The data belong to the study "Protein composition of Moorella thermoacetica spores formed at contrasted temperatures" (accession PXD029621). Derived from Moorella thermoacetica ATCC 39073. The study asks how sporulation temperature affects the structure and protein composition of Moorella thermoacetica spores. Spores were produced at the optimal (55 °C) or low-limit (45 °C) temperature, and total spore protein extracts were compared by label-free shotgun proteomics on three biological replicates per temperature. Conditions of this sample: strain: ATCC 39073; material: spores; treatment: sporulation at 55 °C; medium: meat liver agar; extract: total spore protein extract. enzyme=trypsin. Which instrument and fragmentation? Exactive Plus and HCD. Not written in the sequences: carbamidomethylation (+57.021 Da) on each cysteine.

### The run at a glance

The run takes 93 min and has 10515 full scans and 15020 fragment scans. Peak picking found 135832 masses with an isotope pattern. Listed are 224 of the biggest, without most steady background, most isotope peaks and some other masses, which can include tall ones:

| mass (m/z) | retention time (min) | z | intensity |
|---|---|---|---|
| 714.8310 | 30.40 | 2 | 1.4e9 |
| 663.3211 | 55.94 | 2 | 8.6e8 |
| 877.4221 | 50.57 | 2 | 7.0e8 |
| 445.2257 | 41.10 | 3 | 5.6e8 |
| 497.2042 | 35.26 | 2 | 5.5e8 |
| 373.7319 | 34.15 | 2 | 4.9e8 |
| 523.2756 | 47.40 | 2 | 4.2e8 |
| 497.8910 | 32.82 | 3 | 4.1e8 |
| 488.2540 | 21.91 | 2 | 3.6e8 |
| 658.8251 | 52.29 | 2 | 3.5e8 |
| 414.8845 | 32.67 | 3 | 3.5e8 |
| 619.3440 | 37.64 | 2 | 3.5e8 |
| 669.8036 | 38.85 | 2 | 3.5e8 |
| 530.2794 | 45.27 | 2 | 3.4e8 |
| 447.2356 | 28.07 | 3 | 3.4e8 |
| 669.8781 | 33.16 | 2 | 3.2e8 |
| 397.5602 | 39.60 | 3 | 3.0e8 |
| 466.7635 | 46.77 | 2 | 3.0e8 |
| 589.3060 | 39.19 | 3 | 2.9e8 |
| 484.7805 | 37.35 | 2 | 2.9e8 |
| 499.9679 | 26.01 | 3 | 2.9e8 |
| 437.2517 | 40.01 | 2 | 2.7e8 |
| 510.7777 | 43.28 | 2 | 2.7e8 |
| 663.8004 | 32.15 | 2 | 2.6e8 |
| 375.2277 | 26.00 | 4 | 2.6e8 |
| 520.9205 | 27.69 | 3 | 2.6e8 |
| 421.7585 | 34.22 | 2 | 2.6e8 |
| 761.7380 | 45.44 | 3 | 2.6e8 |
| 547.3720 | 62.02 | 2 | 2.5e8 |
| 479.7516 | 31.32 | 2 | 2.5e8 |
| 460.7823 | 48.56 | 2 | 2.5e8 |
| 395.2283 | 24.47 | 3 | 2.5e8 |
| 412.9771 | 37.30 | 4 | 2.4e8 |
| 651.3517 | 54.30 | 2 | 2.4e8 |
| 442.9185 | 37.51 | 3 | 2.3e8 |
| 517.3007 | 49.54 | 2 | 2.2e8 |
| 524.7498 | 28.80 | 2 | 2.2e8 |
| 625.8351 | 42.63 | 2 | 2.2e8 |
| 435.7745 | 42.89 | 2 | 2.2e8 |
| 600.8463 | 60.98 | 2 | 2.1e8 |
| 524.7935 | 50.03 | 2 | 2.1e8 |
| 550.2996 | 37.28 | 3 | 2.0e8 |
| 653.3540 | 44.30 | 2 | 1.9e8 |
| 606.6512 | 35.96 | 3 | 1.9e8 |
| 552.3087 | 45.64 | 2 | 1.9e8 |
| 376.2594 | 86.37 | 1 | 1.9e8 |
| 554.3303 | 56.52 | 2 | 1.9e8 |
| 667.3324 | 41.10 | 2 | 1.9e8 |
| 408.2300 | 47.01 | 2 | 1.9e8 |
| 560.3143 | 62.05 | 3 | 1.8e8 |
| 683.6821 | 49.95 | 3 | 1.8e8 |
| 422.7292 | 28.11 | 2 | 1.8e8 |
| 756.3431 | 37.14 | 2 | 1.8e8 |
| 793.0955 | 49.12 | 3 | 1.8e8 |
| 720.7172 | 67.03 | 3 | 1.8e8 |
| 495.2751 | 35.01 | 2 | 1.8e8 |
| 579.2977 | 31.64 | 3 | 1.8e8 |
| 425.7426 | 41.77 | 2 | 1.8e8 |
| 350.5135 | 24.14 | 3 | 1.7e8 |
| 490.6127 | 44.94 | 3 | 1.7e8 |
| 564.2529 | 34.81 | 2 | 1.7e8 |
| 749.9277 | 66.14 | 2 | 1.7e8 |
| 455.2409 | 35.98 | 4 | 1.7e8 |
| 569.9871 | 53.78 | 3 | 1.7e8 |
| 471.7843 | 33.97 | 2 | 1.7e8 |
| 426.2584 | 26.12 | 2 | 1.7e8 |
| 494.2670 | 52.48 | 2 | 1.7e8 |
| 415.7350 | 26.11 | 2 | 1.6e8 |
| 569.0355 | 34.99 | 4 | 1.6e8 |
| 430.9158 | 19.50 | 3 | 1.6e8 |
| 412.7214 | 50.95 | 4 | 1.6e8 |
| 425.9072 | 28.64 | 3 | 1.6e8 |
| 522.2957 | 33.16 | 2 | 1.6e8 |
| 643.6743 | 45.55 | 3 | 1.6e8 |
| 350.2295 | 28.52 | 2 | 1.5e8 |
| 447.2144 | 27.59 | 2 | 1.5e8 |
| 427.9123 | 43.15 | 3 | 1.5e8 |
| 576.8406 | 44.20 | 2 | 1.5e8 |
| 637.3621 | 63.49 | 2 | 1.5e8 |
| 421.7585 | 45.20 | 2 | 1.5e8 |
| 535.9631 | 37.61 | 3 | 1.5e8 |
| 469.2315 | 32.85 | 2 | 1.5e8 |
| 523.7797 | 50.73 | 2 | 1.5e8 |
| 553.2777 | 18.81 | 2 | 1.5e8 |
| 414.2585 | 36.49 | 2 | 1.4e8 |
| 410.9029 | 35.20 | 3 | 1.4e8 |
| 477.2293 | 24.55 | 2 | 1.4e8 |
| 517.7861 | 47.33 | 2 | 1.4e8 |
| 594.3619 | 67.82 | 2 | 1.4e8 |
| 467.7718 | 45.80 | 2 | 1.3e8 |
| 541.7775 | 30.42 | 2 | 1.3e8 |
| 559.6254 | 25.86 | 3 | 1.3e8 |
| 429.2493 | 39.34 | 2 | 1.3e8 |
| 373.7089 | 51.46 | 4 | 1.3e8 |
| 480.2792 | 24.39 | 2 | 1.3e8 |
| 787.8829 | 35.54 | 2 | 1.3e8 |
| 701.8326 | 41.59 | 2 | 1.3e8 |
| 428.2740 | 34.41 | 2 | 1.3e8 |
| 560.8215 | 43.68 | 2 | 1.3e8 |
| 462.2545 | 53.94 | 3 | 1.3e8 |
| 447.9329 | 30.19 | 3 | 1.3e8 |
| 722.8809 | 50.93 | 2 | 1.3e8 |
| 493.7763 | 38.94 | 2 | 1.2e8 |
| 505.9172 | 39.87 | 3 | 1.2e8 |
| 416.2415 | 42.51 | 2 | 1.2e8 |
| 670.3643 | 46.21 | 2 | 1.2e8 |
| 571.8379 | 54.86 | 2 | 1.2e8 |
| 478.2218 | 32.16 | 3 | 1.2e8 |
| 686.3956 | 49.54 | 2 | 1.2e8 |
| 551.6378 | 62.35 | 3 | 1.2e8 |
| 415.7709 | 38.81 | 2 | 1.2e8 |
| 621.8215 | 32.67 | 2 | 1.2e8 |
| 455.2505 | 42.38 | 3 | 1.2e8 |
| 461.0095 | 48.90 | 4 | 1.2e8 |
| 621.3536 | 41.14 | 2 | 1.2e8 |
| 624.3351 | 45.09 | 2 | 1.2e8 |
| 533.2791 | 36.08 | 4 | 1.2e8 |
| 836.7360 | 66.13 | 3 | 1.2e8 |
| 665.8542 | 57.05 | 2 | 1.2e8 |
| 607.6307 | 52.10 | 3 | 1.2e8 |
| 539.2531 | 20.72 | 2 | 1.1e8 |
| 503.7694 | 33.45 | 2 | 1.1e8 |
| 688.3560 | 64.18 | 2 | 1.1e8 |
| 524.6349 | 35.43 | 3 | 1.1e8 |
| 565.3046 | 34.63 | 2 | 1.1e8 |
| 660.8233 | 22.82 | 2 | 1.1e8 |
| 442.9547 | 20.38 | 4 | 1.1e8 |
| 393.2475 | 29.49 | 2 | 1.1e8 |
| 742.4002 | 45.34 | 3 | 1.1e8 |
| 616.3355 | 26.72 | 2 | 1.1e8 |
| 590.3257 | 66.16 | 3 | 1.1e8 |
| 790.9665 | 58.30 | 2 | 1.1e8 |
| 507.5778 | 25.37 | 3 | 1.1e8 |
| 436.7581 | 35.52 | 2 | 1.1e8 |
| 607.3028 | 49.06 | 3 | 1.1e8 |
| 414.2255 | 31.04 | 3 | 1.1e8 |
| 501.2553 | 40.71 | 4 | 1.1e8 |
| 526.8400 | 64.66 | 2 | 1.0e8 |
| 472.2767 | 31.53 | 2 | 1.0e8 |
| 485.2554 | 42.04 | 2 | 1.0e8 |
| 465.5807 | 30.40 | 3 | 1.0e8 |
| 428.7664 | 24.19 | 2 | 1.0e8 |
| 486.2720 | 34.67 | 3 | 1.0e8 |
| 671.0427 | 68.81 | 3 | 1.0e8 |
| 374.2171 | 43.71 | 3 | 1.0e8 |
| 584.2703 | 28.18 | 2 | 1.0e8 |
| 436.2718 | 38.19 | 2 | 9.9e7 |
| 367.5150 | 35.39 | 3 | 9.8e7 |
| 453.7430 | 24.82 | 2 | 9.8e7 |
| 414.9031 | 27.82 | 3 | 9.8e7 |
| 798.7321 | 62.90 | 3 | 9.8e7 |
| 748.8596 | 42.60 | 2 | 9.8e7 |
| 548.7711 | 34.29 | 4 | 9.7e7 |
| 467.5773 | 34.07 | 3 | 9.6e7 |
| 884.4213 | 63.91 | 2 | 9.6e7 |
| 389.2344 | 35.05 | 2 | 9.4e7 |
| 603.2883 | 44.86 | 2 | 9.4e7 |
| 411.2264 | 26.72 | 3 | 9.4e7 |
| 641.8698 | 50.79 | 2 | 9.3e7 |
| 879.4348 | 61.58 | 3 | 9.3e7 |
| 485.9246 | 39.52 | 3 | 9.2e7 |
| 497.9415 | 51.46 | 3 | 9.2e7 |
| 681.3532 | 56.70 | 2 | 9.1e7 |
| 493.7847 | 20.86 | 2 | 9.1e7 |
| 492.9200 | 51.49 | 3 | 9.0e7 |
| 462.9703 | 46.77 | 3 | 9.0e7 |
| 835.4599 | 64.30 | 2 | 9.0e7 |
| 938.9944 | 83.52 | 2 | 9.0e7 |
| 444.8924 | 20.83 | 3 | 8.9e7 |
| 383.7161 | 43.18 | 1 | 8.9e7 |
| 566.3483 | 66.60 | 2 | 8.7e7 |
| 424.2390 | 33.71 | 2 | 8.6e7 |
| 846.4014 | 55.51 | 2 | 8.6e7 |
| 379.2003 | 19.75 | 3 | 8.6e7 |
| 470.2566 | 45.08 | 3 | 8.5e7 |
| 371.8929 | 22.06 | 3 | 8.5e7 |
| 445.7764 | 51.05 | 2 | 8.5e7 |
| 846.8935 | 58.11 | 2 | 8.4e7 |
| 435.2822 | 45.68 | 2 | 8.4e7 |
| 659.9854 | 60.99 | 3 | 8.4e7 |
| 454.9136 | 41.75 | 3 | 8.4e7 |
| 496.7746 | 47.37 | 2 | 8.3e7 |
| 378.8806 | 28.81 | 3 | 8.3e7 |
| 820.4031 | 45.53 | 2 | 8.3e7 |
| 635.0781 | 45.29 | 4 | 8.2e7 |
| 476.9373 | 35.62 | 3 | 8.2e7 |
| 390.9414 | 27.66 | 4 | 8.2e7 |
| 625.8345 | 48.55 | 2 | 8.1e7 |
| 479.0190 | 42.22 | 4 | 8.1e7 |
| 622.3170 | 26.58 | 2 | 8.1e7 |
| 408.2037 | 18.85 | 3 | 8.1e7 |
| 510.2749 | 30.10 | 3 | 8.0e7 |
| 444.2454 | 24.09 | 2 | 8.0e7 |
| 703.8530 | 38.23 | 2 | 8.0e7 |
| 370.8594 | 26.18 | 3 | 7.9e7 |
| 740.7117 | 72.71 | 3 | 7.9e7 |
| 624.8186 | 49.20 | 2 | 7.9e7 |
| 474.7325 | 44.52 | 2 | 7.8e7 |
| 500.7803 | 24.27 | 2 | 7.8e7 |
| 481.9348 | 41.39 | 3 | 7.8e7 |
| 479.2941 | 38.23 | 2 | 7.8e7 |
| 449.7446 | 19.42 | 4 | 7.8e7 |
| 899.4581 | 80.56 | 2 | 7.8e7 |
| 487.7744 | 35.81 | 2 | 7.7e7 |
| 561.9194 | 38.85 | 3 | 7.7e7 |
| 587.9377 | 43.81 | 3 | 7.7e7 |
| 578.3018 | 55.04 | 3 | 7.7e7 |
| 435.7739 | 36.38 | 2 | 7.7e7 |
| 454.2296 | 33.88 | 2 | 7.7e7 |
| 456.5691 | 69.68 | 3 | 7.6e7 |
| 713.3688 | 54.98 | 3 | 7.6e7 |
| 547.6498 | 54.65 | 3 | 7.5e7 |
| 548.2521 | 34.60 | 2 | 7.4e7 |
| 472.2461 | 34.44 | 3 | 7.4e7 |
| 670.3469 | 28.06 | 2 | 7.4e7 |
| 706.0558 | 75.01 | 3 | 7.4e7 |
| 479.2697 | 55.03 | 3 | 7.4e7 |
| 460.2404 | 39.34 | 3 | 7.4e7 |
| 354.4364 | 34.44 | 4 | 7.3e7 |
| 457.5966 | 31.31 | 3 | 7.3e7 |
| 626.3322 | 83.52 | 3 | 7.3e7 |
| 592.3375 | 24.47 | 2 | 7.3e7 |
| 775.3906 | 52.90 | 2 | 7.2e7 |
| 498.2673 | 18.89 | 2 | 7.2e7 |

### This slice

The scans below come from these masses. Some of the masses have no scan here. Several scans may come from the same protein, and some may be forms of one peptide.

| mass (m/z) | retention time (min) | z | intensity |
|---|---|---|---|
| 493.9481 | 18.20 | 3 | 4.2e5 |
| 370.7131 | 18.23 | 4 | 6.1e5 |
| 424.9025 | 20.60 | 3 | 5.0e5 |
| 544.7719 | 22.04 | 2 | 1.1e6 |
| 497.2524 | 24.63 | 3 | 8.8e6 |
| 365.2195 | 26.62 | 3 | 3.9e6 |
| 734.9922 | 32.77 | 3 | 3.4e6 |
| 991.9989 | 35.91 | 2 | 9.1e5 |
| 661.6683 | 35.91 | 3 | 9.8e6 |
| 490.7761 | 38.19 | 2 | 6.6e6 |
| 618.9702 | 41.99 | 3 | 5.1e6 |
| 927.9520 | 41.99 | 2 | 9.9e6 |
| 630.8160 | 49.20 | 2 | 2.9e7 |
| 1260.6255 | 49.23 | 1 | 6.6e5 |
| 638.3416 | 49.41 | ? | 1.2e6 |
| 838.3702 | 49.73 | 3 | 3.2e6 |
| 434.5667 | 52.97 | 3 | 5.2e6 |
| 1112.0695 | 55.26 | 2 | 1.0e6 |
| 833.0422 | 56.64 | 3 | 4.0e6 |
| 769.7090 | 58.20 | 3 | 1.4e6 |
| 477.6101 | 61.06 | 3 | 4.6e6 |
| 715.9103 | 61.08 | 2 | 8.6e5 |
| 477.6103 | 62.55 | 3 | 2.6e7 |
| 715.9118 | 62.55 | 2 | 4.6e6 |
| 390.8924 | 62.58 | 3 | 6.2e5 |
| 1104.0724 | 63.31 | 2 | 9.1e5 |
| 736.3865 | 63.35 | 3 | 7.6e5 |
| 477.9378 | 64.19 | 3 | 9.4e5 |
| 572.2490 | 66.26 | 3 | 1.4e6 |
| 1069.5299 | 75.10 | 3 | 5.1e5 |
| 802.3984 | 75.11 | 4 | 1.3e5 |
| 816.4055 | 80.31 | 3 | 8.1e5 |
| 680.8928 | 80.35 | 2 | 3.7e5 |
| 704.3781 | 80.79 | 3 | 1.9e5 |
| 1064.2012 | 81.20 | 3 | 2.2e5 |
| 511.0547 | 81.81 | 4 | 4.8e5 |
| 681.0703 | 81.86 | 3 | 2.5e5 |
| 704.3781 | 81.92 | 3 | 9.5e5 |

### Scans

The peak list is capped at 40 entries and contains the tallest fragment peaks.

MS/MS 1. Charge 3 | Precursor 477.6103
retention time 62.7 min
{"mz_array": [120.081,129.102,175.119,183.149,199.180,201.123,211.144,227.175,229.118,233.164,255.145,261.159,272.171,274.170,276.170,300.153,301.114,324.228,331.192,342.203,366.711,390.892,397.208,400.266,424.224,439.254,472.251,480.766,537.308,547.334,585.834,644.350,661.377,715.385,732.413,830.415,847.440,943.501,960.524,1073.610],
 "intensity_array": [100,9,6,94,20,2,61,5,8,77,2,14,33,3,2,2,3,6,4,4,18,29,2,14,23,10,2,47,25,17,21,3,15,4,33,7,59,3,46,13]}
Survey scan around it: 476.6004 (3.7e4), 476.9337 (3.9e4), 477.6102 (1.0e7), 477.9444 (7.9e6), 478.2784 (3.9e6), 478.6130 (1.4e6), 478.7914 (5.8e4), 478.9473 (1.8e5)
Top hit: LFPLIDANFKPR
Probability: 90%
Lower-ranked matches: LFPIIDANFKPR (5%)
Protein: NADPH-dependent FMN reductase (Moth_0374, Q2RLI1)
Explained peaks for the leading candidate:
immonium F	120.08
internal PL-CO	183.15
a2	233.16
internal PL	211.14
y7	847.44
y8^2	480.77
y8	960.52
y2	272.17
y6	732.41
y10^3	390.89
y9^2	537.31
y7^2	424.22
y10^2	585.83
internal LI-CO	199.18
y6^2	366.71
y4	547.33
y5	661.38
b2	261.16
y3	400.27
y9	1073.61
internal PLID	439.25
internal ID	229.12
y7-NH3	830.42
y1	175.12
internal PLI	324.23
internal LI	227.18
y6-NH3	715.39
internal LID	342.20
y5^2	331.19
y5-NH3	644.35
y4^2	274.17
y8-NH3	943.50
internal DAN	301.11
y2-NH3	255.15
y8-NH3^2	472.25
internal IDA	300.15
internal FK	276.17
internal ID-CO	201.12

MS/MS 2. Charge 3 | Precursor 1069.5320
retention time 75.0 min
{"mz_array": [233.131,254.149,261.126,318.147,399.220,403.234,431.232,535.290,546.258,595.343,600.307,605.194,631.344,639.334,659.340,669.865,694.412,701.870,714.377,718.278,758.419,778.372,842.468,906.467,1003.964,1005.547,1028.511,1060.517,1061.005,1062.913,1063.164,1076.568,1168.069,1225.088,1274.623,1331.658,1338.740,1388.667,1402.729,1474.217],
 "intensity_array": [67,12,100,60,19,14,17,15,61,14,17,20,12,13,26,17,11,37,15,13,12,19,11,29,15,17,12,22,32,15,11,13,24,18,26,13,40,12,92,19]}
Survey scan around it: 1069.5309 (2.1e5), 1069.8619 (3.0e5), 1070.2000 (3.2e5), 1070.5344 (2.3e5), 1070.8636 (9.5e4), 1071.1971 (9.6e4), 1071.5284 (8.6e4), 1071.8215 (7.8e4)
Top hit: M[+15.9949]LGLDIVDTIICSGANDPQTAVKNEGLM[+15.9949]AK
Probability: 90%
Protein: NADPH-dependent FMN reductase (Moth_0374, Q2RLI1)
Explained peaks:
b2	261.13
y13	1402.73
a2	233.13
b5	546.26
b3	318.15
y13-CH4SO	1338.74
y13^2	701.87
y8	906.47
b6	659.34
y24^2	1274.62
y20^2	1060.52
y7	778.37
internal LGLD	399.22
y23^2	1225.09
y9	1005.55
b4	431.23
y7-CH4SO	714.38
y19^2	1003.96
y5	535.29
b6-CH4SO	595.34
a4	403.23
y10	1076.57
a6	631.34
b7	758.42
y26^2	1388.67
y20-CH4SO^2	1028.51
b3-CH4SO	254.15
y8-CH4SO	842.47
b7-CH4SO	694.41

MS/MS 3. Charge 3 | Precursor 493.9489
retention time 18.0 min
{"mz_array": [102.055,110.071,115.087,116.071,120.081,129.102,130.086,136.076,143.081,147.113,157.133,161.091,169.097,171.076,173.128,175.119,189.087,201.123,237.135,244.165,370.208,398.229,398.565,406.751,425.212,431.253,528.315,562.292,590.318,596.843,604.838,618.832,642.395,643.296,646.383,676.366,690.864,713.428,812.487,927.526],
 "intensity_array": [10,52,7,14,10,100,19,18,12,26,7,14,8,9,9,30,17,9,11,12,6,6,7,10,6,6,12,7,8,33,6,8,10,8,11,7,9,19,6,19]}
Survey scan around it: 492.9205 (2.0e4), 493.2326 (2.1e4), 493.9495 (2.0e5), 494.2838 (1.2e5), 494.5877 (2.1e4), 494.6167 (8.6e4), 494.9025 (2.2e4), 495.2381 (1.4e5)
Top hit: STVHKDVAERLPK
Probability: 99%
Protein: Transcription regulator of sigma-E/sigma-K-dependent gene spoIIID (Moth_2372, Q2RFY5)
Explained peaks:
y1-H2O	129.10
immonium H	110.07
y10^2	596.84
y1	147.11
y1-NH3	130.09
y8	927.53
y6	713.43
b2	189.09
a2	161.09
y9^2	528.32
y2	244.17
internal VH	237.14
y11^2	646.38
y7^2	406.75
y5	642.40
immonium E	102.06
b2-H2O	171.08
internal TV-CO	173.13
internal TV	201.12
b11^2	618.83
y10^3+i	398.57
b10^2	562.29
y10^3	398.23
y11^3	431.25
b4	425.21
y7	812.49

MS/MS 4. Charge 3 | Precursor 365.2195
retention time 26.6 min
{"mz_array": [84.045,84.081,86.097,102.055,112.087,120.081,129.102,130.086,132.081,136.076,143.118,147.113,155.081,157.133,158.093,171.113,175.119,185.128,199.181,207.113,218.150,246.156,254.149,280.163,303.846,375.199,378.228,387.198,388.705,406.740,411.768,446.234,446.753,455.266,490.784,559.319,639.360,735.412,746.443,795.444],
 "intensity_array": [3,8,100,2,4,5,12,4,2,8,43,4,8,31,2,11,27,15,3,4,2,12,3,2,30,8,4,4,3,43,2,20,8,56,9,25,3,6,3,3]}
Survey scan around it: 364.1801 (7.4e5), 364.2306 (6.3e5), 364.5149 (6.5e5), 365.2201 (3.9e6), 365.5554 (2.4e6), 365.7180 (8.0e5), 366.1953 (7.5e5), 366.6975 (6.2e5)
Top hit: LAPGVIRPDR
Probability: 99%
Protein: O-methyltransferase, family 2 (Moth_1720, Q2RHR7)
Explained peaks:
immonium L/I	86.10
y8^2	455.27
y7^2	406.74
a2	157.13
y8^3	303.85
y1	175.12
b2	185.13
y9^2	490.78
y8-NH3^2	446.75
internal PG	155.08
y6^2	378.23
immonium R-NH3	112.09
y3	387.20
internal PGV	254.15
y5-NH3	639.36
y7-NH3	795.44
y1-NH3	158.09

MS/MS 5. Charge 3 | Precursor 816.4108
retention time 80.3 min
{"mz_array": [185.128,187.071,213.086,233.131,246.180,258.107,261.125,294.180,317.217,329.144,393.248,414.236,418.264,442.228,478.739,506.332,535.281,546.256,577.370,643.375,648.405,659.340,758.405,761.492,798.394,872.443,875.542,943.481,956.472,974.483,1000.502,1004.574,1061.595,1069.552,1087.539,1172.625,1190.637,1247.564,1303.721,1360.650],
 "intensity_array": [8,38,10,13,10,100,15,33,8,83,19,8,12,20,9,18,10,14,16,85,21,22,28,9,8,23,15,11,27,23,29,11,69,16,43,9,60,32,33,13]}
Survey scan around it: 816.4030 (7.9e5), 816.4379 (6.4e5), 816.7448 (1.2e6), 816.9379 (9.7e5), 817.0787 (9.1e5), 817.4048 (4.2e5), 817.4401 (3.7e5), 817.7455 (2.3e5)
Relative to scan 2, the neutral mass is about 759.36 Da lighter. The peaks in common include scan 2's b2, b5, b6 and b7. Shifted by that mass: that scan's y9 to 246.18 (y2 here), y13 to 643.38 (y6 here).
Top hit: M[+15.9949]LGLDIVDTIICSGANDPQTAVK
Probability: 99%
Protein: NADPH-dependent FMN reductase (Moth_0374, Q2RLI1)
Explained peaks:
y6	643.38
y11	1087.54
y12	1247.56
y10	1000.50
b7	758.41
b9-H2O	956.47
y8	872.44
b9	974.48
b6	659.34
b10-H2O	1069.55
b2	261.13
b5	546.26
a2	233.13
y13	1360.65
y4	418.26
y9	943.48
y2	246.18
internal DP	213.09
y3	317.22

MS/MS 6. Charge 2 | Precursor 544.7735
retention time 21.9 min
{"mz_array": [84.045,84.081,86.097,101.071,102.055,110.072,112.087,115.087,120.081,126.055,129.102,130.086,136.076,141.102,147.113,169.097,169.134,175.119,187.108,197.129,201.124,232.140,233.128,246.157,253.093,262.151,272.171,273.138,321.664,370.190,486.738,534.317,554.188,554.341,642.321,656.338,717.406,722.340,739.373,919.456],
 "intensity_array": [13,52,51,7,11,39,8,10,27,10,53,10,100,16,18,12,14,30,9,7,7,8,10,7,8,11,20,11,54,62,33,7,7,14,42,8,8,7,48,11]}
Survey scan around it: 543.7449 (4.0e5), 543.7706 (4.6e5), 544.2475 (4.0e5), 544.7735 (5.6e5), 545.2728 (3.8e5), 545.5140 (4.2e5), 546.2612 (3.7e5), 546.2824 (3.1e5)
Top hit: VSYPPPGESR
Probability: 99%
Protein: O-methyltransferase, family 2 (Moth_1720, Q2RHR7)
Explained peaks:
immonium Y	136.08
y7^2	370.19
y6^2	321.66
y7	739.37
y6	642.32
y1	175.12
immonium E-H2O	84.05
b2-H2O	169.10
immonium E	102.06
y5^2	273.14
y2	262.15
b2	187.11
immonium R-NH3	112.09
y7-NH3	722.34

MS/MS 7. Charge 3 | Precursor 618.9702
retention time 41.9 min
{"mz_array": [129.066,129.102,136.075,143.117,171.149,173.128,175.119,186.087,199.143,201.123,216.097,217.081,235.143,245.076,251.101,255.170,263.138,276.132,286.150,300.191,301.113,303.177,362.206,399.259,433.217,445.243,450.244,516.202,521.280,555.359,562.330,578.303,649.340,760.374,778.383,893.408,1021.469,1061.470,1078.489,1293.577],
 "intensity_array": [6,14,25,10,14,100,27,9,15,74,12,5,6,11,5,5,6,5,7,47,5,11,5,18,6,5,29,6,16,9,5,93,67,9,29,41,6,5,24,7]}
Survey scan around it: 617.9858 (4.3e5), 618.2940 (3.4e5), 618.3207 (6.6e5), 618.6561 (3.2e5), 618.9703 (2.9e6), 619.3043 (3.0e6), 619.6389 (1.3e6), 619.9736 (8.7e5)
Top hit: TVVVYSQGQDEAGAFQR
Probability: 99%
Protein: NADPH-dependent FMN reductase (Moth_0374, Q2RLI1)
Explained peaks:
a2	173.13
y5	578.30
b2	201.12
y6	649.34
b3	300.19
y8	893.41
y3	450.24
y7	778.38
y1	175.12
immonium Y	136.08
y10	1078.49
b4	399.26
y4	521.28
internal VV	199.14
internal VV-CO	171.15
internal SQ	216.10
y2	303.18
internal DE	245.08
internal QG	186.09
y2-NH3	286.15
y12	1293.58
y9	1021.47
internal VY-CO	235.14
y3-NH3	433.22
internal VY	263.14
internal AG	129.07
internal YS	251.10
internal VVY	362.21
internal DE-CO	217.08
internal GQD	301.11
internal FQ	276.13
y10-NH3	1061.47

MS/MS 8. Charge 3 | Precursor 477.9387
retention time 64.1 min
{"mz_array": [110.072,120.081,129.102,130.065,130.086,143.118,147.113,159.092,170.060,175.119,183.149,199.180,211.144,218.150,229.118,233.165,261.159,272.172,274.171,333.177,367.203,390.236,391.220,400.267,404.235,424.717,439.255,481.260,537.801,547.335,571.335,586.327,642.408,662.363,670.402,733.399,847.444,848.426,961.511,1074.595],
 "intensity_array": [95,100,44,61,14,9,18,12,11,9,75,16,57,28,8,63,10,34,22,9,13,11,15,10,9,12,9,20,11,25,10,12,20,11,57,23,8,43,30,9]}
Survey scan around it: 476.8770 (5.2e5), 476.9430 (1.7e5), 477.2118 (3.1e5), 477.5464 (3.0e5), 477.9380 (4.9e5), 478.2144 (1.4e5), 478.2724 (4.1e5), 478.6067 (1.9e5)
Top hit: LFPLIDAN[+0.9840]FKPR
Probability: 50%
Lower-ranked matches: LFPIIDAN[+0.9840]FKPR (50%)
Protein: NADPH-dependent FMN reductase (Moth_0374, Q2RLI1)
Explained peaks for the leading candidate:
immonium F	120.08
internal PL-CO	183.15
a2	233.17
internal PL	211.14
y7	848.43
y2	272.17
y8	961.51
y4	547.34
y6	733.40
y4^2	274.17
y8^2	481.26
y10^3	391.22
y6^2	367.20
y10^2	586.33
y7^2	424.72
y5	662.36
y9^2	537.80
b2	261.16
y3	400.27
y9	1074.60
internal PLID	439.26
y1	175.12
internal ID	229.12

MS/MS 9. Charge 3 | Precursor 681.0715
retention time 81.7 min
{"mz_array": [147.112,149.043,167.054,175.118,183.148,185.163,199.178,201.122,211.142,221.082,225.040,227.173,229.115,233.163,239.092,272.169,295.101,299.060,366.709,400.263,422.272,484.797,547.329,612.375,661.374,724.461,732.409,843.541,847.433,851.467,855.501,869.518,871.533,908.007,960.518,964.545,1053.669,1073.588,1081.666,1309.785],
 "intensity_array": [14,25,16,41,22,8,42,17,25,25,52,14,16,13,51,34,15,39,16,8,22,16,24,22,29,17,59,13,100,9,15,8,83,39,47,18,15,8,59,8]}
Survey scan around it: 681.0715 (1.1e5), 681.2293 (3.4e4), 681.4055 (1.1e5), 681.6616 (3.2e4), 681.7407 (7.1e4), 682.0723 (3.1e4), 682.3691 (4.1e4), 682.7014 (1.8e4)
Relative to scan 1, the neutral mass is about 610.38 Da heavier. Recurring here: scan 1's y2, y3, y4, y5, y6, y6^2, y7 and y8. Shifted by that mass: scan 1's b2 to 871.53 (b7 here).
Top hit: LLIDRLFPLIDANFKPR
Probability: 90%
Lower-ranked matches: LLLDRLFPIIDANFKPR (5%)
Protein: NADPH-dependent FMN reductase (Moth_0374, Q2RLI1)
Explained peaks for the leading candidate:
y7	847.43
b7	871.53
y6	732.41
b9	1081.67
y8	960.52
a2	199.18
y1	175.12
y15^2	908.01
y2	272.17
y5	661.37
internal PL	211.14
y4	547.33
internal PL-CO	183.15
y16^2	964.55
b6	724.46
internal ID-CO	201.12
internal ID	229.12
b8^2	484.80
y6^2	366.71
a9	1053.67
b2	227.17
a7	843.54
y14^2	851.47
y3	400.26
b11	1309.79

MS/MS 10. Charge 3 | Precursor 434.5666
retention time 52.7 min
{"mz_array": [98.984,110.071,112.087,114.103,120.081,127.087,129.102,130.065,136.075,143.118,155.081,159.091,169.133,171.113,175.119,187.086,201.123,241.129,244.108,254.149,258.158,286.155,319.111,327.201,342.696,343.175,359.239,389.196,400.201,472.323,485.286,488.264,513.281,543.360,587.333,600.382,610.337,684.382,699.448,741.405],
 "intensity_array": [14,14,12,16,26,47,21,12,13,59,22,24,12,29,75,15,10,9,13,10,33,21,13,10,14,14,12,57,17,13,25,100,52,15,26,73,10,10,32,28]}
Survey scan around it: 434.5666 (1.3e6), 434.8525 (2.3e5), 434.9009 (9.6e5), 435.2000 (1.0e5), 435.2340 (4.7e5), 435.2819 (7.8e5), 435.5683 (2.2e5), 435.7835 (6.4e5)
Top hit: not identified

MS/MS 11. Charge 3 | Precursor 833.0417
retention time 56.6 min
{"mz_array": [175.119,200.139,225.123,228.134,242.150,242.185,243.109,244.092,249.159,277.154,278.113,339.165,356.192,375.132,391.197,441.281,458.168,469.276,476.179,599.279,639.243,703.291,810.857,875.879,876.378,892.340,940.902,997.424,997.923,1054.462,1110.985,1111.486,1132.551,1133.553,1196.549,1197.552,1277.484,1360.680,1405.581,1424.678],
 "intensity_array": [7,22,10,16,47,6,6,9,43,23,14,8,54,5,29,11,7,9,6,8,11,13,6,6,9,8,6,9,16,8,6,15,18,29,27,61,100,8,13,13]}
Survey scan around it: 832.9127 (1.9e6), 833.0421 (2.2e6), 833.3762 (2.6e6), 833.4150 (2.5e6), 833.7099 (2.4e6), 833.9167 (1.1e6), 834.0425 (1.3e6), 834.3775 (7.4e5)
Top hit: IYNLNEMTLKPCQSCFYCR
Probability: 90%
Protein: NADPH-dependent FMN reductase (Moth_0374, Q2RLI1)
Explained peaks:
y9	1277.48
a2	249.16
b3	391.20
b2	277.15
y15^2+i	997.92
y17^2+i	1111.49
y10	1405.58
y10^2	703.29
y9^2	639.24
y13^2+i	876.38
y15^2	997.42
y6	892.34
y1	175.12
y17^2	1110.99
y13^2	875.88
internal NEMT	476.18
internal NEM	375.13

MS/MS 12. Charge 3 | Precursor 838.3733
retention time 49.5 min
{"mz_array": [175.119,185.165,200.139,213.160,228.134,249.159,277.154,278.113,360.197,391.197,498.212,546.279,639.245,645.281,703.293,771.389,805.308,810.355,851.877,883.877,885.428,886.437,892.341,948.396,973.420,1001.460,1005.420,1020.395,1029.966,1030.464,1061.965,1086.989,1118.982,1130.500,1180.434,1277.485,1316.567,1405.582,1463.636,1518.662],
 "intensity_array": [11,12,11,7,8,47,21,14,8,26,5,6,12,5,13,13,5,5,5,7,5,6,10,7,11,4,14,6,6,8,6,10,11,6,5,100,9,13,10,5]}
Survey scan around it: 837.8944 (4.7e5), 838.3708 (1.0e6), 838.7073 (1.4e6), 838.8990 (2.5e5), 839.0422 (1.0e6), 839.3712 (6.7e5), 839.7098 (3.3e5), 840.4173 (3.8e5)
Relative to scan 11, the neutral mass is about 15.99 Da heavier. The peaks in common include that scan's b2, b3, y1, y6, y9, y9^2, y10 and y10^2. Shifted by that mass, divided by the ion's charge: that scan's y13^2 to 883.88, y15^2 to 1005.42, y17^2 to 1118.98.
Top hit: IYNLNEM[+15.9949]TLKPCQSCFYCR
Probability: 99%
Protein: NADPH-dependent FMN reductase (Moth_0374, Q2RLI1)
Explained peaks:
y9	1277.49
a2	249.16
b3	391.20
b2	277.15
internal YN	278.11
y15^2	1005.42
y10^2	703.29
y10	1405.58
y9^2	639.25
y17^2	1118.98
y15-CH4SO^2	973.42
internal NL-CO	200.14
y1	175.12
y6	892.34
y17-CH4SO^2	1086.99
y16-CH4SO^2+i	1030.46
internal NL	228.13
y14^2	948.40
y13^2	883.88
y16^2	1061.97
y7	1020.40
y16-CH4SO^2	1029.97
y13-CH4SO^2	851.88
y8	1180.43
y5	805.31
y4	645.28
y12^2	810.36
y11	1518.66
y3	498.21
Probable second peptide in the scan: VIFGEEDNPQWGQR, charge 2, m/z 837.90; its peaks: b2 213.16, y3 360.20, y4 546.28, y6 771.39, y7 885.43, b9 1001.46

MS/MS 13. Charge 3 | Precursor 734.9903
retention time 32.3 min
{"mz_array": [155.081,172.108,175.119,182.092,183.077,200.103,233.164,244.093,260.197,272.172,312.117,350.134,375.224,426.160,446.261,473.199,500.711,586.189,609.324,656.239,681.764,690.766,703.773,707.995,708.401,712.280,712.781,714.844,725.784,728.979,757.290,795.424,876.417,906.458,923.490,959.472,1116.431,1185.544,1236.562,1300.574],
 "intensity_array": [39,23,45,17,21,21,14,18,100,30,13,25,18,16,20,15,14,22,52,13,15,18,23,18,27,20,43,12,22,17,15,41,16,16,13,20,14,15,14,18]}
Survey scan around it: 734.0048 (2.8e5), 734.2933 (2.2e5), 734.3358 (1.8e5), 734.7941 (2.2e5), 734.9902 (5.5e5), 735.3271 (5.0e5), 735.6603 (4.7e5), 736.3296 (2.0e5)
Top hit: QAENCATKDDM[+15.9949]QSVYADIK
Probability: 99%
Protein: NADPH-dependent FMN reductase (Moth_0374, Q2RLI1)
Explained peaks:
y2	260.20
y5	609.32
y7	795.42
internal YAD	350.13
a2	172.11
b5-NH3	586.19
b2	200.10
b2-NH3	183.08
y4	446.26
y11	1300.57
internal EN	244.09
y3	375.22
b2-H2O	182.09
y8-NH3	906.46
b4-NH3	426.16
b7-H2O	757.29
y10	1185.54
b9-H2O^2	500.71
b10-NH3	1116.43
y8	923.49
b3-NH3	312.12
y12^2	714.84

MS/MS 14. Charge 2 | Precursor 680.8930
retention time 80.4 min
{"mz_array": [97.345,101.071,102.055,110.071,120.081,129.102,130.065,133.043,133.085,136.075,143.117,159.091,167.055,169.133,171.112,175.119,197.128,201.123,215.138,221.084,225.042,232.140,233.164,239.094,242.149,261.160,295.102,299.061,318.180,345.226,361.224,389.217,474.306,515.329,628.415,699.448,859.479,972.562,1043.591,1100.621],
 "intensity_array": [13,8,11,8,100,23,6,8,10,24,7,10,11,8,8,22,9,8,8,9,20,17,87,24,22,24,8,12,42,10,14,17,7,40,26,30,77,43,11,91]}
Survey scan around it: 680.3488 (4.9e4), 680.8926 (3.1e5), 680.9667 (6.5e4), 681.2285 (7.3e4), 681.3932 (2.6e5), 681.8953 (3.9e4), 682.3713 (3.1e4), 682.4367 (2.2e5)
Top hit: FLGALCALGLIGR
Probability: 99%
Protein: O-methyltransferase, family 2 (Moth_1720, Q2RHR7)
Explained peaks:
immonium F	120.08
y11	1100.62
a2	233.16
y8	859.48
y9	972.56
b3	318.18
y5	515.33
y7	699.45
y6	628.42
b2	261.16
internal LGA	242.15
y1	175.12
y2	232.14
b4	389.22
a4	361.22
y10	1043.59
y3	345.23
immonium C(cam)	133.04
internal LG	171.11
internal LG-CO	143.12

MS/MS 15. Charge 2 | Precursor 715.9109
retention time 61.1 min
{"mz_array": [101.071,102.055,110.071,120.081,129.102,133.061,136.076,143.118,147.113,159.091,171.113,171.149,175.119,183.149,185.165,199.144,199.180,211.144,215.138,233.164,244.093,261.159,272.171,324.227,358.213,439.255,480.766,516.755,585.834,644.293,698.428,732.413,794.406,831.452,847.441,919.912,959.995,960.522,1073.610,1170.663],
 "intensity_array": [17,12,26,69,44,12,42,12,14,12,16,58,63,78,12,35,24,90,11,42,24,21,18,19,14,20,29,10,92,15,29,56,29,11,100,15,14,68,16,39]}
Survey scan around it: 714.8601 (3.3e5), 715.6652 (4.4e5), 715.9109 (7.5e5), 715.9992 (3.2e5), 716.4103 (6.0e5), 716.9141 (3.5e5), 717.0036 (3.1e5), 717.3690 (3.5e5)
Same neutral mass as scan 1, in a different charge state, but 2 min earlier. The peaks in common include that scan's y1, y2, y6, y7, y8, y8^2, y9 and y10^2.
Top hit: LFPLIDANFKPR
Probability: 90%
Lower-ranked matches: LFPIIDANFKPR (5%)
Protein: NADPH-dependent FMN reductase (Moth_0374, Q2RLI1)
Explained peaks for the leading candidate:
y7	847.44
y10^2	585.83
internal PL	211.14
internal PL-CO	183.15
immonium F	120.08
y8	960.52
y1	175.12
y6	732.41
a2	233.16
y10	1170.66
y8^2	480.77
b2	261.16
internal PLID	439.26
internal PLI	324.23
y2	272.17
y9	1073.61
b3	358.21

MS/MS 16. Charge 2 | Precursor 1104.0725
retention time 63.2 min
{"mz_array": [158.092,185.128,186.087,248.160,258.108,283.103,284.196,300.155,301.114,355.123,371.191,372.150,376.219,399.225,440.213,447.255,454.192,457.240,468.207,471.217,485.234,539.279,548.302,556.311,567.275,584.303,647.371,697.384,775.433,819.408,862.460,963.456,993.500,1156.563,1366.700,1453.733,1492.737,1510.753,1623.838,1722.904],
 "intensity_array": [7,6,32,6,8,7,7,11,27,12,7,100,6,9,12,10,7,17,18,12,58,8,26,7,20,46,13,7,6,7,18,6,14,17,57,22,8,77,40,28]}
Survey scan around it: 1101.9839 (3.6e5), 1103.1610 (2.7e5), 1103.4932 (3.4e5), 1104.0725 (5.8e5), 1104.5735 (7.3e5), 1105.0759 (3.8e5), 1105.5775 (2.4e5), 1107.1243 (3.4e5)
Top hit: NADAIVIGSPIYMSQVTAQTK
Probability: 99%
Protein: NADPH-dependent FMN reductase (Moth_0374, Q2RLI1)
Explained peaks:
b4	372.15
y14	1510.75
b5	485.23
y12	1366.70
b6	584.30
y15	1623.84
b2	186.09
y16	1722.90
b3	301.11
y5	548.30
y13	1453.73
b6-NH3	567.28
y8	862.46
b5-NH3	468.21
a5	457.24
y10	1156.56
y9	993.50
y6	647.37
b4-NH3	355.12
internal DAI	300.16
y4	447.26
internal DAIV	399.23
y14-H2O	1492.74
internal ADA	258.11
internal AIV	284.20
b3-H2O	283.10
a2	158.09
a6	556.31
internal ADAI	371.19
b7	697.38
y2	248.16
internal AI	185.13
y3	376.22
y7	775.43

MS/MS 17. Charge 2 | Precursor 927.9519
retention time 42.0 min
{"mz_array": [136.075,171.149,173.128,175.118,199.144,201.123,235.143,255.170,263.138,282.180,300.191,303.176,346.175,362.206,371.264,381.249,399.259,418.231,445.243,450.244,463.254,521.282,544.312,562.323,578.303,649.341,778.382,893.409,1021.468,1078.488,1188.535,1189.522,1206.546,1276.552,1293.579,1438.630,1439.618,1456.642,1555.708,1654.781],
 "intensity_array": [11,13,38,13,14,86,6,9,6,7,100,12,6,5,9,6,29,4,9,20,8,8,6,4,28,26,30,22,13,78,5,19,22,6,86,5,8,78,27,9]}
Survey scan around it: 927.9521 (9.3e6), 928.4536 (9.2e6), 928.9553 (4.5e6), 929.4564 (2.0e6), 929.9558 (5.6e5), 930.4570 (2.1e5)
The same neutral mass as scan 7, at another charge and at about the same time. Recurring here: that scan's y4, y5, y6, y7, y8, y9, y10 and y12.
Top hit: TVVVYSQGQDEAGAFQR
Probability: 99%
Protein: NADPH-dependent FMN reductase (Moth_0374, Q2RLI1)
Explained peaks:
b3	300.19
b2	201.12
y12	1293.58
y13	1456.64
y10	1078.49
a2	173.13
y7	778.38
b4	399.26
y5	578.30
y14	1555.71
y6	649.34
y8	893.41
y3	450.24
internal VV	199.14
y1	175.12
y9	1021.47
internal VV-CO	171.15
y2	303.18
immonium Y	136.08
a4	371.26
y15	1654.78
y4	521.28
y13-NH3	1439.62
b3-H2O	282.18
internal VY	263.14
b4-H2O	381.25
internal VY-CO	235.14
y12-NH3	1276.55
b5-H2O	544.31
internal VVY	362.21
y13-H2O	1438.63
b5	562.32

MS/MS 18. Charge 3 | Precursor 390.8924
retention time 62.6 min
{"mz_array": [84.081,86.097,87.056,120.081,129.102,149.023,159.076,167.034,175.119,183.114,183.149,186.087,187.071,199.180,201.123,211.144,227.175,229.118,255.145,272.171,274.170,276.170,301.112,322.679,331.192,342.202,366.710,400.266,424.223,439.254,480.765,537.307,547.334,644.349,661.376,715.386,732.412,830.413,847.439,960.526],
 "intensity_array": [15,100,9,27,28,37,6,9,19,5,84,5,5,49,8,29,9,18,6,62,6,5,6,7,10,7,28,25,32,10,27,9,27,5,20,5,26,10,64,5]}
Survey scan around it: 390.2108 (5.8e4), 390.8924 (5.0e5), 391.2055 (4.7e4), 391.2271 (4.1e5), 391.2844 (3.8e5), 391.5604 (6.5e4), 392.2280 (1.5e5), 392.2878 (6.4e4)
Top hit: PLIDANFKPR
Probability: 50%
Lower-ranked matches: PIIDANFKPR (50%)
Protein: NADPH-dependent FMN reductase (Moth_0374, Q2RLI1)
Explained peaks for the leading candidate:
immonium L/I	86.10
a2	183.15
y7	847.44
y2	272.17
internal LI-CO	199.18
y7^2	424.22
b2	211.14
y6^2	366.71
y4	547.33
y8^2	480.77
immonium F	120.08
y6	732.41
y3	400.27
y5	661.38
y1	175.12
internal ID	229.12
immonium K-NH3	84.08
b4	439.25
y7-NH3	830.41
y5^2	331.19
immonium N	87.06
internal LI	227.18
y9^2	537.31
internal ID-CO	201.12
internal LID	342.20
y5-NH3^2	322.68
internal DA-CO	159.08
y4^2	274.17
y2-NH3	255.15
internal DAN	301.11
y5-NH3	644.35
internal AN	186.09
y6-NH3	715.39
internal FK	276.17
internal DA	187.07
y8	960.53

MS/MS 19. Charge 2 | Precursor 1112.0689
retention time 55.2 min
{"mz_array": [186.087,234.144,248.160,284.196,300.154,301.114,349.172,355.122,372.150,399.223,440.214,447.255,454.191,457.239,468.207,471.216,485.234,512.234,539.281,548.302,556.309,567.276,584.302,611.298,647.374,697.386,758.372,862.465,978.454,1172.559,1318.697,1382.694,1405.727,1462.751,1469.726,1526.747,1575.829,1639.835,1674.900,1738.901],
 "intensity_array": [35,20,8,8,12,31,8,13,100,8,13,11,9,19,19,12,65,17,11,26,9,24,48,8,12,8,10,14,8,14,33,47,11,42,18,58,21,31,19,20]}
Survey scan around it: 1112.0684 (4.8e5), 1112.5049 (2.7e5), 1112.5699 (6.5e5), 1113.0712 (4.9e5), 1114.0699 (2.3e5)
Compared with scan 16, the neutral mass is about 15.99 Da heavier. Shared peaks include scan 16's b5, b6, b7, y2, y4, y5, y6 and y8. Moved by the same mass: scan 16's y10 to 1172.56, y12 to 1382.69, y13 to 1469.73, y14 to 1526.75, y15 to 1639.84.
Top hit: NADAIVIGSPIYM[+15.9949]SQVTAQTK
Probability: 99%
Protein: NADPH-dependent FMN reductase (Moth_0374, Q2RLI1)
Explained peaks:
b4	372.15
b5	485.23
y14	1526.75
b6	584.30
y12	1382.69
y14-CH4SO	1462.75
b2	186.09
y12-CH4SO	1318.70
y15	1639.84
b3	301.11
y5	548.30
b6-NH3	567.28
y15-CH4SO	1575.83
y16	1738.90
b5-NH3	468.21
a5	457.24
y16-CH4SO	1674.90
y13	1469.73
y10	1172.56
y8	862.47
b4-NH3	355.12
y6	647.37
internal DAI	300.15
y13-CH4SO	1405.73
y4	447.26
a6	556.31
y2	248.16
internal AIV	284.20
internal DAIV	399.22
b7	697.39

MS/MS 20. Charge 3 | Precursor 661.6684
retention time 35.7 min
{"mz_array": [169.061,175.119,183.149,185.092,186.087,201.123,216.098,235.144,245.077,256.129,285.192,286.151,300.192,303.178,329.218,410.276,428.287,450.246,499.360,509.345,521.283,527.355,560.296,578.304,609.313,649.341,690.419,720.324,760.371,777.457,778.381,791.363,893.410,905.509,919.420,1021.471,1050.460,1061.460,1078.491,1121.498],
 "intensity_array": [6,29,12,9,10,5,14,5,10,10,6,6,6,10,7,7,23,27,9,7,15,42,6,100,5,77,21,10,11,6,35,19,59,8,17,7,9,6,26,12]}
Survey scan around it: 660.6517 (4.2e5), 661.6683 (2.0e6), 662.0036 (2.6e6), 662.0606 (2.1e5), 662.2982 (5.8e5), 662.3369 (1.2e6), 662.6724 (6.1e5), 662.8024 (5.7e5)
Compared with scan 17, this peptide measures about 128.09 Da heavier. The peaks in common include that scan's y3, y4, y5, y6, y7, y8, y9 and y10. Moved by the same mass: scan 17's b2 to 329.22 (b3 here), b3 to 428.29 (b4 here), b4 to 527.36 (b5 here), b5 to 690.42 (b6 here).
Top hit: KTVVVYSQGQDEAGAFQR
Probability: 99%
Protein: NADPH-dependent FMN reductase (Moth_0374, Q2RLI1)
Explained peaks:
y5	578.30
y6	649.34
y8	893.41
b5	527.36
y7	778.38
y1	175.12
y3	450.25
y10	1078.49
b4	428.29
b6	690.42
y4	521.28
internal SQ	216.10
y7-H2O	760.37
internal DE	245.08
internal QG	186.09
y2	303.18
a5	499.36
b8	905.51
y9	1021.47
b3	329.22
b4-H2O	410.28
b5-H2O	509.35
internal TVV	300.19
y10-NH3	1061.46
y2-NH3	286.15
b7	777.46
internal TV	201.12

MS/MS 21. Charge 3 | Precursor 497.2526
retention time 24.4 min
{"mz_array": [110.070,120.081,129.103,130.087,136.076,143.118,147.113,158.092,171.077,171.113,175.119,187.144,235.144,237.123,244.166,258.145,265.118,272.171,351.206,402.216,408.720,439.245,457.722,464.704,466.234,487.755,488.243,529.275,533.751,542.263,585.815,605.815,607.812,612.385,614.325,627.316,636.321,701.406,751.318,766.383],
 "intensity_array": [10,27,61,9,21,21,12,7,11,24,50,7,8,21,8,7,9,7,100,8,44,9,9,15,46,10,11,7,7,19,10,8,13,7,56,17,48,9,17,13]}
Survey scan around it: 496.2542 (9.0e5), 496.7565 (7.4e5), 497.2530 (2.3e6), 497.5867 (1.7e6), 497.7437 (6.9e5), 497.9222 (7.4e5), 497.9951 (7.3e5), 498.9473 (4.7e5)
Top hit: KETRWPPYQER
Probability: 30%
Protein: L-aspartate oxidase (nadB, A0A1J5NQ95, Neomoorella thermoacetica), if the peptide is right
Explained peaks:
y1	175.12
immonium Y	136.08
y9-H2O^2	607.81
y7^2	488.24
b7-H2O^2	439.25
y1-NH3	158.09
b2	258.15

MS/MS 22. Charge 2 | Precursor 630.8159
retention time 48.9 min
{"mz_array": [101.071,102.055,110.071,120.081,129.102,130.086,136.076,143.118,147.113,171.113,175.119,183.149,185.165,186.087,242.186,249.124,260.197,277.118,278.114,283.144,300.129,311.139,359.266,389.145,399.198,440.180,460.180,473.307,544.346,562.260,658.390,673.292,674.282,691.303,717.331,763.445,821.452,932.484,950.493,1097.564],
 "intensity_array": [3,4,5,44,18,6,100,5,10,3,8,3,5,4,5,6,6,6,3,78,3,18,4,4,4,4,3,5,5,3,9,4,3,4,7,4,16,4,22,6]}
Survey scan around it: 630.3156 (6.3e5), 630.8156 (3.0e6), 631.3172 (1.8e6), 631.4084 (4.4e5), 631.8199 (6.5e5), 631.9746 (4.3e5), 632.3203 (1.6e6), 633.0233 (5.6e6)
Top hit: YFEYNANVLK
Probability: 99%
Protein: NADPH-dependent FMN reductase (Moth_0374, Q2RLI1)
Explained peaks:
immonium Y	136.08
a2	283.14
immonium F	120.08
y8	950.49
b2	311.14
y1-H2O	129.10
y7	821.45
y1	147.11
y6	658.39
y2	260.20
internal FE	277.12
internal FE-CO	249.12
y1-NH3	130.09
y9	1097.56
y5	544.35
y4	473.31
y2-H2O	242.19
b3	440.18
internal NANV	399.20
y3	359.27
immonium E	102.06
internal NA	186.09
y8-H2O	932.48
internal YN	278.11
internal NAN	300.13

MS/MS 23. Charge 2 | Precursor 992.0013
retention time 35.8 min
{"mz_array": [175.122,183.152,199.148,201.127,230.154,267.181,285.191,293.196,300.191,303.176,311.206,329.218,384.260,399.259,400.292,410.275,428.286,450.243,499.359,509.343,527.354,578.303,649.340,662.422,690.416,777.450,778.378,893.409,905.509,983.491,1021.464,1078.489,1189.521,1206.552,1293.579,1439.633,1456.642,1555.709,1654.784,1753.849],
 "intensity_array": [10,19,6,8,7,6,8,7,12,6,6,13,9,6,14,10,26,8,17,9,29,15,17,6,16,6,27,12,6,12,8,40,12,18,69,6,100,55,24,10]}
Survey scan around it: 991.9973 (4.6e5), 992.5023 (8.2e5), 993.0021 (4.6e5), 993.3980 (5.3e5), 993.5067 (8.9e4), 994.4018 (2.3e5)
The same neutral mass as scan 20, in a different charge state and at about the same time. Recurring here: that scan's y2, y3, y5, y6, y7, y8, y9 and y10.
Top hit: KTVVVYSQGQDEAGAFQR
Probability: 99%
Protein: NADPH-dependent FMN reductase (Moth_0374, Q2RLI1)
Explained peaks:
y13	1456.64
y12	1293.58
y14	1555.71
y10	1078.49
b5	527.35
y7	778.38
b4	428.29
y15	1654.78
y11	1206.55
a5	499.36
y6	649.34
b6	690.42
y5	578.30
a4	400.29
b3	329.22
internal TVV	300.19
y8	893.41
y11-NH3	1189.52
prec-NH3^2	983.49
b4-H2O	410.28
y16	1753.85
b5-H2O	509.34
y3	450.24
y9	1021.46
a6	662.42
b3-H2O	311.21
b7	777.45
y2	303.18
internal TVVV	399.26
b8	905.51

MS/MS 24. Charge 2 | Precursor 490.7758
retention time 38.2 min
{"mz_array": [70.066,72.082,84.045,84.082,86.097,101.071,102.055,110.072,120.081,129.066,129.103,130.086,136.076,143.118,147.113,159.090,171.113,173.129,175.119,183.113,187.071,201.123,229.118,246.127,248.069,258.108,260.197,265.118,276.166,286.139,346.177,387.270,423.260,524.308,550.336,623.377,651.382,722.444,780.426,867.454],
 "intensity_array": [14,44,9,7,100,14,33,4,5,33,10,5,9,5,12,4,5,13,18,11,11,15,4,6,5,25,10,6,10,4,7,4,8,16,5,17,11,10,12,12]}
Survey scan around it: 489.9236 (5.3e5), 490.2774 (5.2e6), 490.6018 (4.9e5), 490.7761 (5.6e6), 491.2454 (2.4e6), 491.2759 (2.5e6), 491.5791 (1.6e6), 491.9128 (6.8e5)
Top hit: LSETYLVR
Probability: 98%
Protein: O-methyltransferase, family 2 (Moth_1720, Q2RHR7)
Explained peaks:
immonium L/I	86.10
immonium V	72.08
immonium E	102.06
y1	175.12
b2	201.12
a2	173.13
y6	780.43
y7	867.45
b2-H2O	183.11
y5	651.38
immonium Y	136.08
immonium E-H2O	84.05
internal TY	265.12
y4	550.34
y3	387.27
Probable second peptide in the scan: AGEVVTYLK, charge 2, m/z 490.28; its peaks: b2 129.07, y1 147.11, b3 258.11, y2 260.20, y3 423.26, y4 524.31, y5 623.38, y6 722.44

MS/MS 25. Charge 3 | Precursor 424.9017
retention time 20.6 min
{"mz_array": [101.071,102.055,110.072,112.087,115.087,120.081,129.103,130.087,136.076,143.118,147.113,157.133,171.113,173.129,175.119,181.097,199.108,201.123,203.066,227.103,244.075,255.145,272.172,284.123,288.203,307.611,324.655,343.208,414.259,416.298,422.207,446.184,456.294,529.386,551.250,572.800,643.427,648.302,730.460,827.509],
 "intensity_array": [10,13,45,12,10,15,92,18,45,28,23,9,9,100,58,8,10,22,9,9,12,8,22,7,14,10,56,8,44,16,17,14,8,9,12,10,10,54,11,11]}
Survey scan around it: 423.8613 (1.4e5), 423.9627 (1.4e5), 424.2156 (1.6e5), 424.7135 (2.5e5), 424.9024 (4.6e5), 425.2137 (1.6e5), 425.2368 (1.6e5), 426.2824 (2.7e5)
Top hit: KSDDPSNLKLR
Probability: 99%
Protein: Uncharacterized protein (Moth_1177, Q2RJ98)
Explained peaks:
y1	175.12
y7^2	414.26
y3	416.30
y2	288.20
b4	446.18
immonium R-NH3	112.09
y6	730.46
y7	827.51
y10^2	572.80
y5	643.43
b2-NH3	199.11
y4	529.39

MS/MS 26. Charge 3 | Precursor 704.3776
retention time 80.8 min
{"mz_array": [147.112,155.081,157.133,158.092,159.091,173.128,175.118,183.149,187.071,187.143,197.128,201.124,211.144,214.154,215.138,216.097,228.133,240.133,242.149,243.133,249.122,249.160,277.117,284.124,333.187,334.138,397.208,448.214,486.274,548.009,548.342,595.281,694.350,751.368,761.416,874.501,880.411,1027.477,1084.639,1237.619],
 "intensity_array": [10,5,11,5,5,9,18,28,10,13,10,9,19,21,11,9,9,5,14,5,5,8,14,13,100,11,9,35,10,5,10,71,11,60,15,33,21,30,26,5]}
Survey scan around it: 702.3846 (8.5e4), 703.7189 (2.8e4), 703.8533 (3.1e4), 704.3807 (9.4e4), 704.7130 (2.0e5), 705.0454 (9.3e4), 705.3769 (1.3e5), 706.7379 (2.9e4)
Top hit: YKVQEILPIFEGVFDTGR
Probability: 99%
Protein: O-methyltransferase, family 2 (Moth_1720, Q2RHR7)
Explained peaks:
y3	333.19
y5	595.28
y7	751.37
y4	448.21
b7	874.50
y9	1027.48
internal LP-CO	183.15
b9	1084.64
y8	880.41
internal LP	211.14
y1	175.12
b6	761.42
internal FE	277.12
internal EI-CO	215.14
y6	694.35
internal FEG	334.14
internal EG	187.07
internal VQ	228.13
y4-NH3^2	216.10
internal EI	243.13
y1-NH3	158.09
y11	1237.62
internal FE-CO	249.12

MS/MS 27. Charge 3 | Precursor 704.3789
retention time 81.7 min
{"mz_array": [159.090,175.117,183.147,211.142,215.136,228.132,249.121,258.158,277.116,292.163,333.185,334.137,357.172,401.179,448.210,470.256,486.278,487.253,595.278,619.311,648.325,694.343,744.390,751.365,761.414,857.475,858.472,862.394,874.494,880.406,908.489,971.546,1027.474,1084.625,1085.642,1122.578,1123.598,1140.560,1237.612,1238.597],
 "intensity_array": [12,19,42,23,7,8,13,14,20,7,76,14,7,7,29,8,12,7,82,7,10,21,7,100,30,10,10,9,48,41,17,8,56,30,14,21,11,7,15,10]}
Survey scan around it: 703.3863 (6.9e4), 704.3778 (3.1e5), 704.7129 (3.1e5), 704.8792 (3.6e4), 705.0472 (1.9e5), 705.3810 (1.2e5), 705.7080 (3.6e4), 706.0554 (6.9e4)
The same precursor as scan 26. The peaks in common include scan 26's y3, y4, y5, y6, y7, y8, y9 and y11.
Top hit: YKVQEILPIFEGVFDTGR
Probability: 99%
Protein: O-methyltransferase, family 2 (Moth_1720, Q2RHR7)
Explained peaks:
y7	751.37
y5	595.28
y3	333.19
y9	1027.47
b7	874.49
internal LP-CO	183.15
y8	880.41
b9	1084.63
b6	761.41
y4	448.21
internal LP	211.14
y6	694.34
internal FE	277.12
y1	175.12
y11	1237.61
internal FEG	334.14
internal FE-CO	249.12
b8^2	486.28
b7-NH3+i	858.47
b7-NH3	857.48
b5	648.33
y8-H2O	862.39
b8	971.55
internal VQEI	470.26
internal VQ	228.13
y11^2	619.31
internal PIFE	487.25
internal VQE	357.17
b6-NH3	744.39
y10	1140.56
b2	292.16

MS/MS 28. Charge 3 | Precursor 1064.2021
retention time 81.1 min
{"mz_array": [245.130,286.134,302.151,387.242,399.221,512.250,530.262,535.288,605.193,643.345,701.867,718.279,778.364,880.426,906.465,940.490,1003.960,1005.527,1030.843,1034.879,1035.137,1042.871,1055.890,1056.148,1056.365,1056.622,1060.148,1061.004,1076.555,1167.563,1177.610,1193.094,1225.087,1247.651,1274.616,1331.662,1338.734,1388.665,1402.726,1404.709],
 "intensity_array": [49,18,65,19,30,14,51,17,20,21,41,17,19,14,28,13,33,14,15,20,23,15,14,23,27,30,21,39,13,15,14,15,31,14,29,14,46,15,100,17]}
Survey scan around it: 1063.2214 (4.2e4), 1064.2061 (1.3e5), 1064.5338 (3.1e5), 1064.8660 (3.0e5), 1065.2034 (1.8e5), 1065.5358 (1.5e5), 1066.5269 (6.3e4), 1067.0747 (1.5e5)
Compared with scan 2, this peptide measures about 15.99 Da lighter. Shared peaks include that scan's y9, y10, y13, y13^2, y19^2, y23^2, y24^2 and y26^2. Shifted by that mass: scan 2's b2 to 245.13, b3 to 302.15, b5 to 530.26, b6 to 643.35.
Top hit: MLGLDIVDTIICSGANDPQTAVKNEGLM[+15.9949]AK
Probability: 99%
Protein: NADPH-dependent FMN reductase (Moth_0374, Q2RLI1)
Explained peaks:
y13	1402.73
b3	302.15
b5	530.26
b2	245.13
y13-CH4SO	1338.73
y13^2	701.87
y19^2	1003.96
y23^2	1225.09
internal LGLD	399.22
y24^2	1274.62
y8	906.47
b6	643.35
y7	778.36
b27-H2O^2	1404.71
y5	535.29
y26^2	1388.67
y22^2	1167.56
y17^2	880.43
y11	1177.61
b5-H2O	512.25
y9	1005.53
y10	1076.56

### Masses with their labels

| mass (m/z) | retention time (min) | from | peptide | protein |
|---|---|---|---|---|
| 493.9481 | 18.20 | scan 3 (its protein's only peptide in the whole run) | STVHKDVAERLPK | Transcription regulator of sigma-E/sigma-K-dependent gene spoIIID (Q2RFY5) (rests on one peptide) |
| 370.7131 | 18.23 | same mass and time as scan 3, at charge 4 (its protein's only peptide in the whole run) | STVHKDVAERLPK | Transcription regulator of sigma-E/sigma-K-dependent gene spoIIID (Q2RFY5) (rests on one peptide) |
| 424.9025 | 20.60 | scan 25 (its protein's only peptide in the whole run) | KSDDPSNLKLR | Uncharacterized protein (Q2RJ98) (rests on one peptide) |
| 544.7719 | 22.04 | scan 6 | VSYPPPGESR | O-methyltransferase, family 2 (Q2RHR7) |
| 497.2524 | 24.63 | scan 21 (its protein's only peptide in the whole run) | KETRWPPYQER (only a guess) | nadB, if the peptide is right (rests on one peptide) |
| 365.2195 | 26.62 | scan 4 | LAPGVIRPDR | O-methyltransferase, family 2 (Q2RHR7) |
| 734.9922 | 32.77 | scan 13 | QAENCATKDDM[+15.9949]QSVYADIK | NADPH-dependent FMN reductase (Q2RLI1) |
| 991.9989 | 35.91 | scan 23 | KTVVVYSQGQDEAGAFQR | NADPH-dependent FMN reductase (Q2RLI1) |
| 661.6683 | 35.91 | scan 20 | KTVVVYSQGQDEAGAFQR | NADPH-dependent FMN reductase (Q2RLI1) |
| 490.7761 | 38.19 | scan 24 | LSETYLVR | O-methyltransferase, family 2 (Q2RHR7) |
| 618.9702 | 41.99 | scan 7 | TVVVYSQGQDEAGAFQR | NADPH-dependent FMN reductase (Q2RLI1) |
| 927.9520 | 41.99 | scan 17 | TVVVYSQGQDEAGAFQR | NADPH-dependent FMN reductase (Q2RLI1) |
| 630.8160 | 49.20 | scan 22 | YFEYNANVLK | NADPH-dependent FMN reductase (Q2RLI1) |
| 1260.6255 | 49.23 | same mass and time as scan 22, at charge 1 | YFEYNANVLK | NADPH-dependent FMN reductase (Q2RLI1) |
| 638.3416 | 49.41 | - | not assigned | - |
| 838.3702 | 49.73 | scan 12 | IYNLNEM[+15.9949]TLKPCQSCFYCR | NADPH-dependent FMN reductase (Q2RLI1) |
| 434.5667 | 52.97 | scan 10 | not assigned | - |
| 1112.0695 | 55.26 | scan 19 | NADAIVIGSPIYM[+15.9949]SQVTAQTK | NADPH-dependent FMN reductase (Q2RLI1) |
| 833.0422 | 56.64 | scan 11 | IYNLNEMTLKPCQSCFYCR | NADPH-dependent FMN reductase (Q2RLI1) |
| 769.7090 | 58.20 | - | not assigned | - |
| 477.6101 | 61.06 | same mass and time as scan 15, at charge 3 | LFPLIDANFKPR | NADPH-dependent FMN reductase (Q2RLI1) |
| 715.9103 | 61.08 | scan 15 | LFPLIDANFKPR | NADPH-dependent FMN reductase (Q2RLI1) |
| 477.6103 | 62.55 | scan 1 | LFPLIDANFKPR | NADPH-dependent FMN reductase (Q2RLI1) |
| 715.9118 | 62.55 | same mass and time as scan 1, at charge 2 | LFPLIDANFKPR | NADPH-dependent FMN reductase (Q2RLI1) |
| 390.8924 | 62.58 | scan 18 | PLIDANFKPR (I or L uncertain) | NADPH-dependent FMN reductase (Q2RLI1) |
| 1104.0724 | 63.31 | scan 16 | NADAIVIGSPIYMSQVTAQTK | NADPH-dependent FMN reductase (Q2RLI1) |
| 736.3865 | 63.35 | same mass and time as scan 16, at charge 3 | NADAIVIGSPIYMSQVTAQTK | NADPH-dependent FMN reductase (Q2RLI1) |
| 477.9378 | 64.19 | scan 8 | LFPLIDAN[+0.9840]FKPR (I or L uncertain) | NADPH-dependent FMN reductase (Q2RLI1) |
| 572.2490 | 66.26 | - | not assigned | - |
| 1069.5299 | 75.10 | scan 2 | M[+15.9949]LGLDIVDTIICSGANDPQTAVKNEGLM[+15.9949]AK | NADPH-dependent FMN reductase (Q2RLI1) |
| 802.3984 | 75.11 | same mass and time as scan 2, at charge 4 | M[+15.9949]LGLDIVDTIICSGANDPQTAVKNEGLM[+15.9949]AK | NADPH-dependent FMN reductase (Q2RLI1) |
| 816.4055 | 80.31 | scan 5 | M[+15.9949]LGLDIVDTIICSGANDPQTAVK | NADPH-dependent FMN reductase (Q2RLI1) |
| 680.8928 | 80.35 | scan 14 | FLGALCALGLIGR | O-methyltransferase, family 2 (Q2RHR7) |
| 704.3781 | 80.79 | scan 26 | YKVQEILPIFEGVFDTGR | O-methyltransferase, family 2 (Q2RHR7) |
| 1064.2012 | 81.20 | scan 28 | MLGLDIVDTIICSGANDPQTAVKNEGLM[+15.9949]AK | NADPH-dependent FMN reductase (Q2RLI1) |
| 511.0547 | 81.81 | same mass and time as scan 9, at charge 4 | LLIDRLFPLIDANFKPR | NADPH-dependent FMN reductase (Q2RLI1) |
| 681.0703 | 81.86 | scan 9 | LLIDRLFPLIDANFKPR | NADPH-dependent FMN reductase (Q2RLI1) |
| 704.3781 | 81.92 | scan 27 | YKVQEILPIFEGVFDTGR | O-methyltransferase, family 2 (Q2RHR7) |

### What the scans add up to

- Scans 1, 2, 5, 7, 8, 9, 11, 12, 13, 15, 16, 17, 18, 19, 20, 22, 23 and 28: 11 peptides of NADPH-dependent FMN reductase (Moth_0374, Q2RLI1). These scans cover residues 41-116 and 121-178 of its 188 residues.
- Scans 4, 6, 14, 24, 26 and 27: 5 peptides of O-methyltransferase, family 2 (Moth_1720, Q2RHR7). These scans cover residues 67-79, 89-96, 129-138, 158-175 and 350-359 of its 364 residues.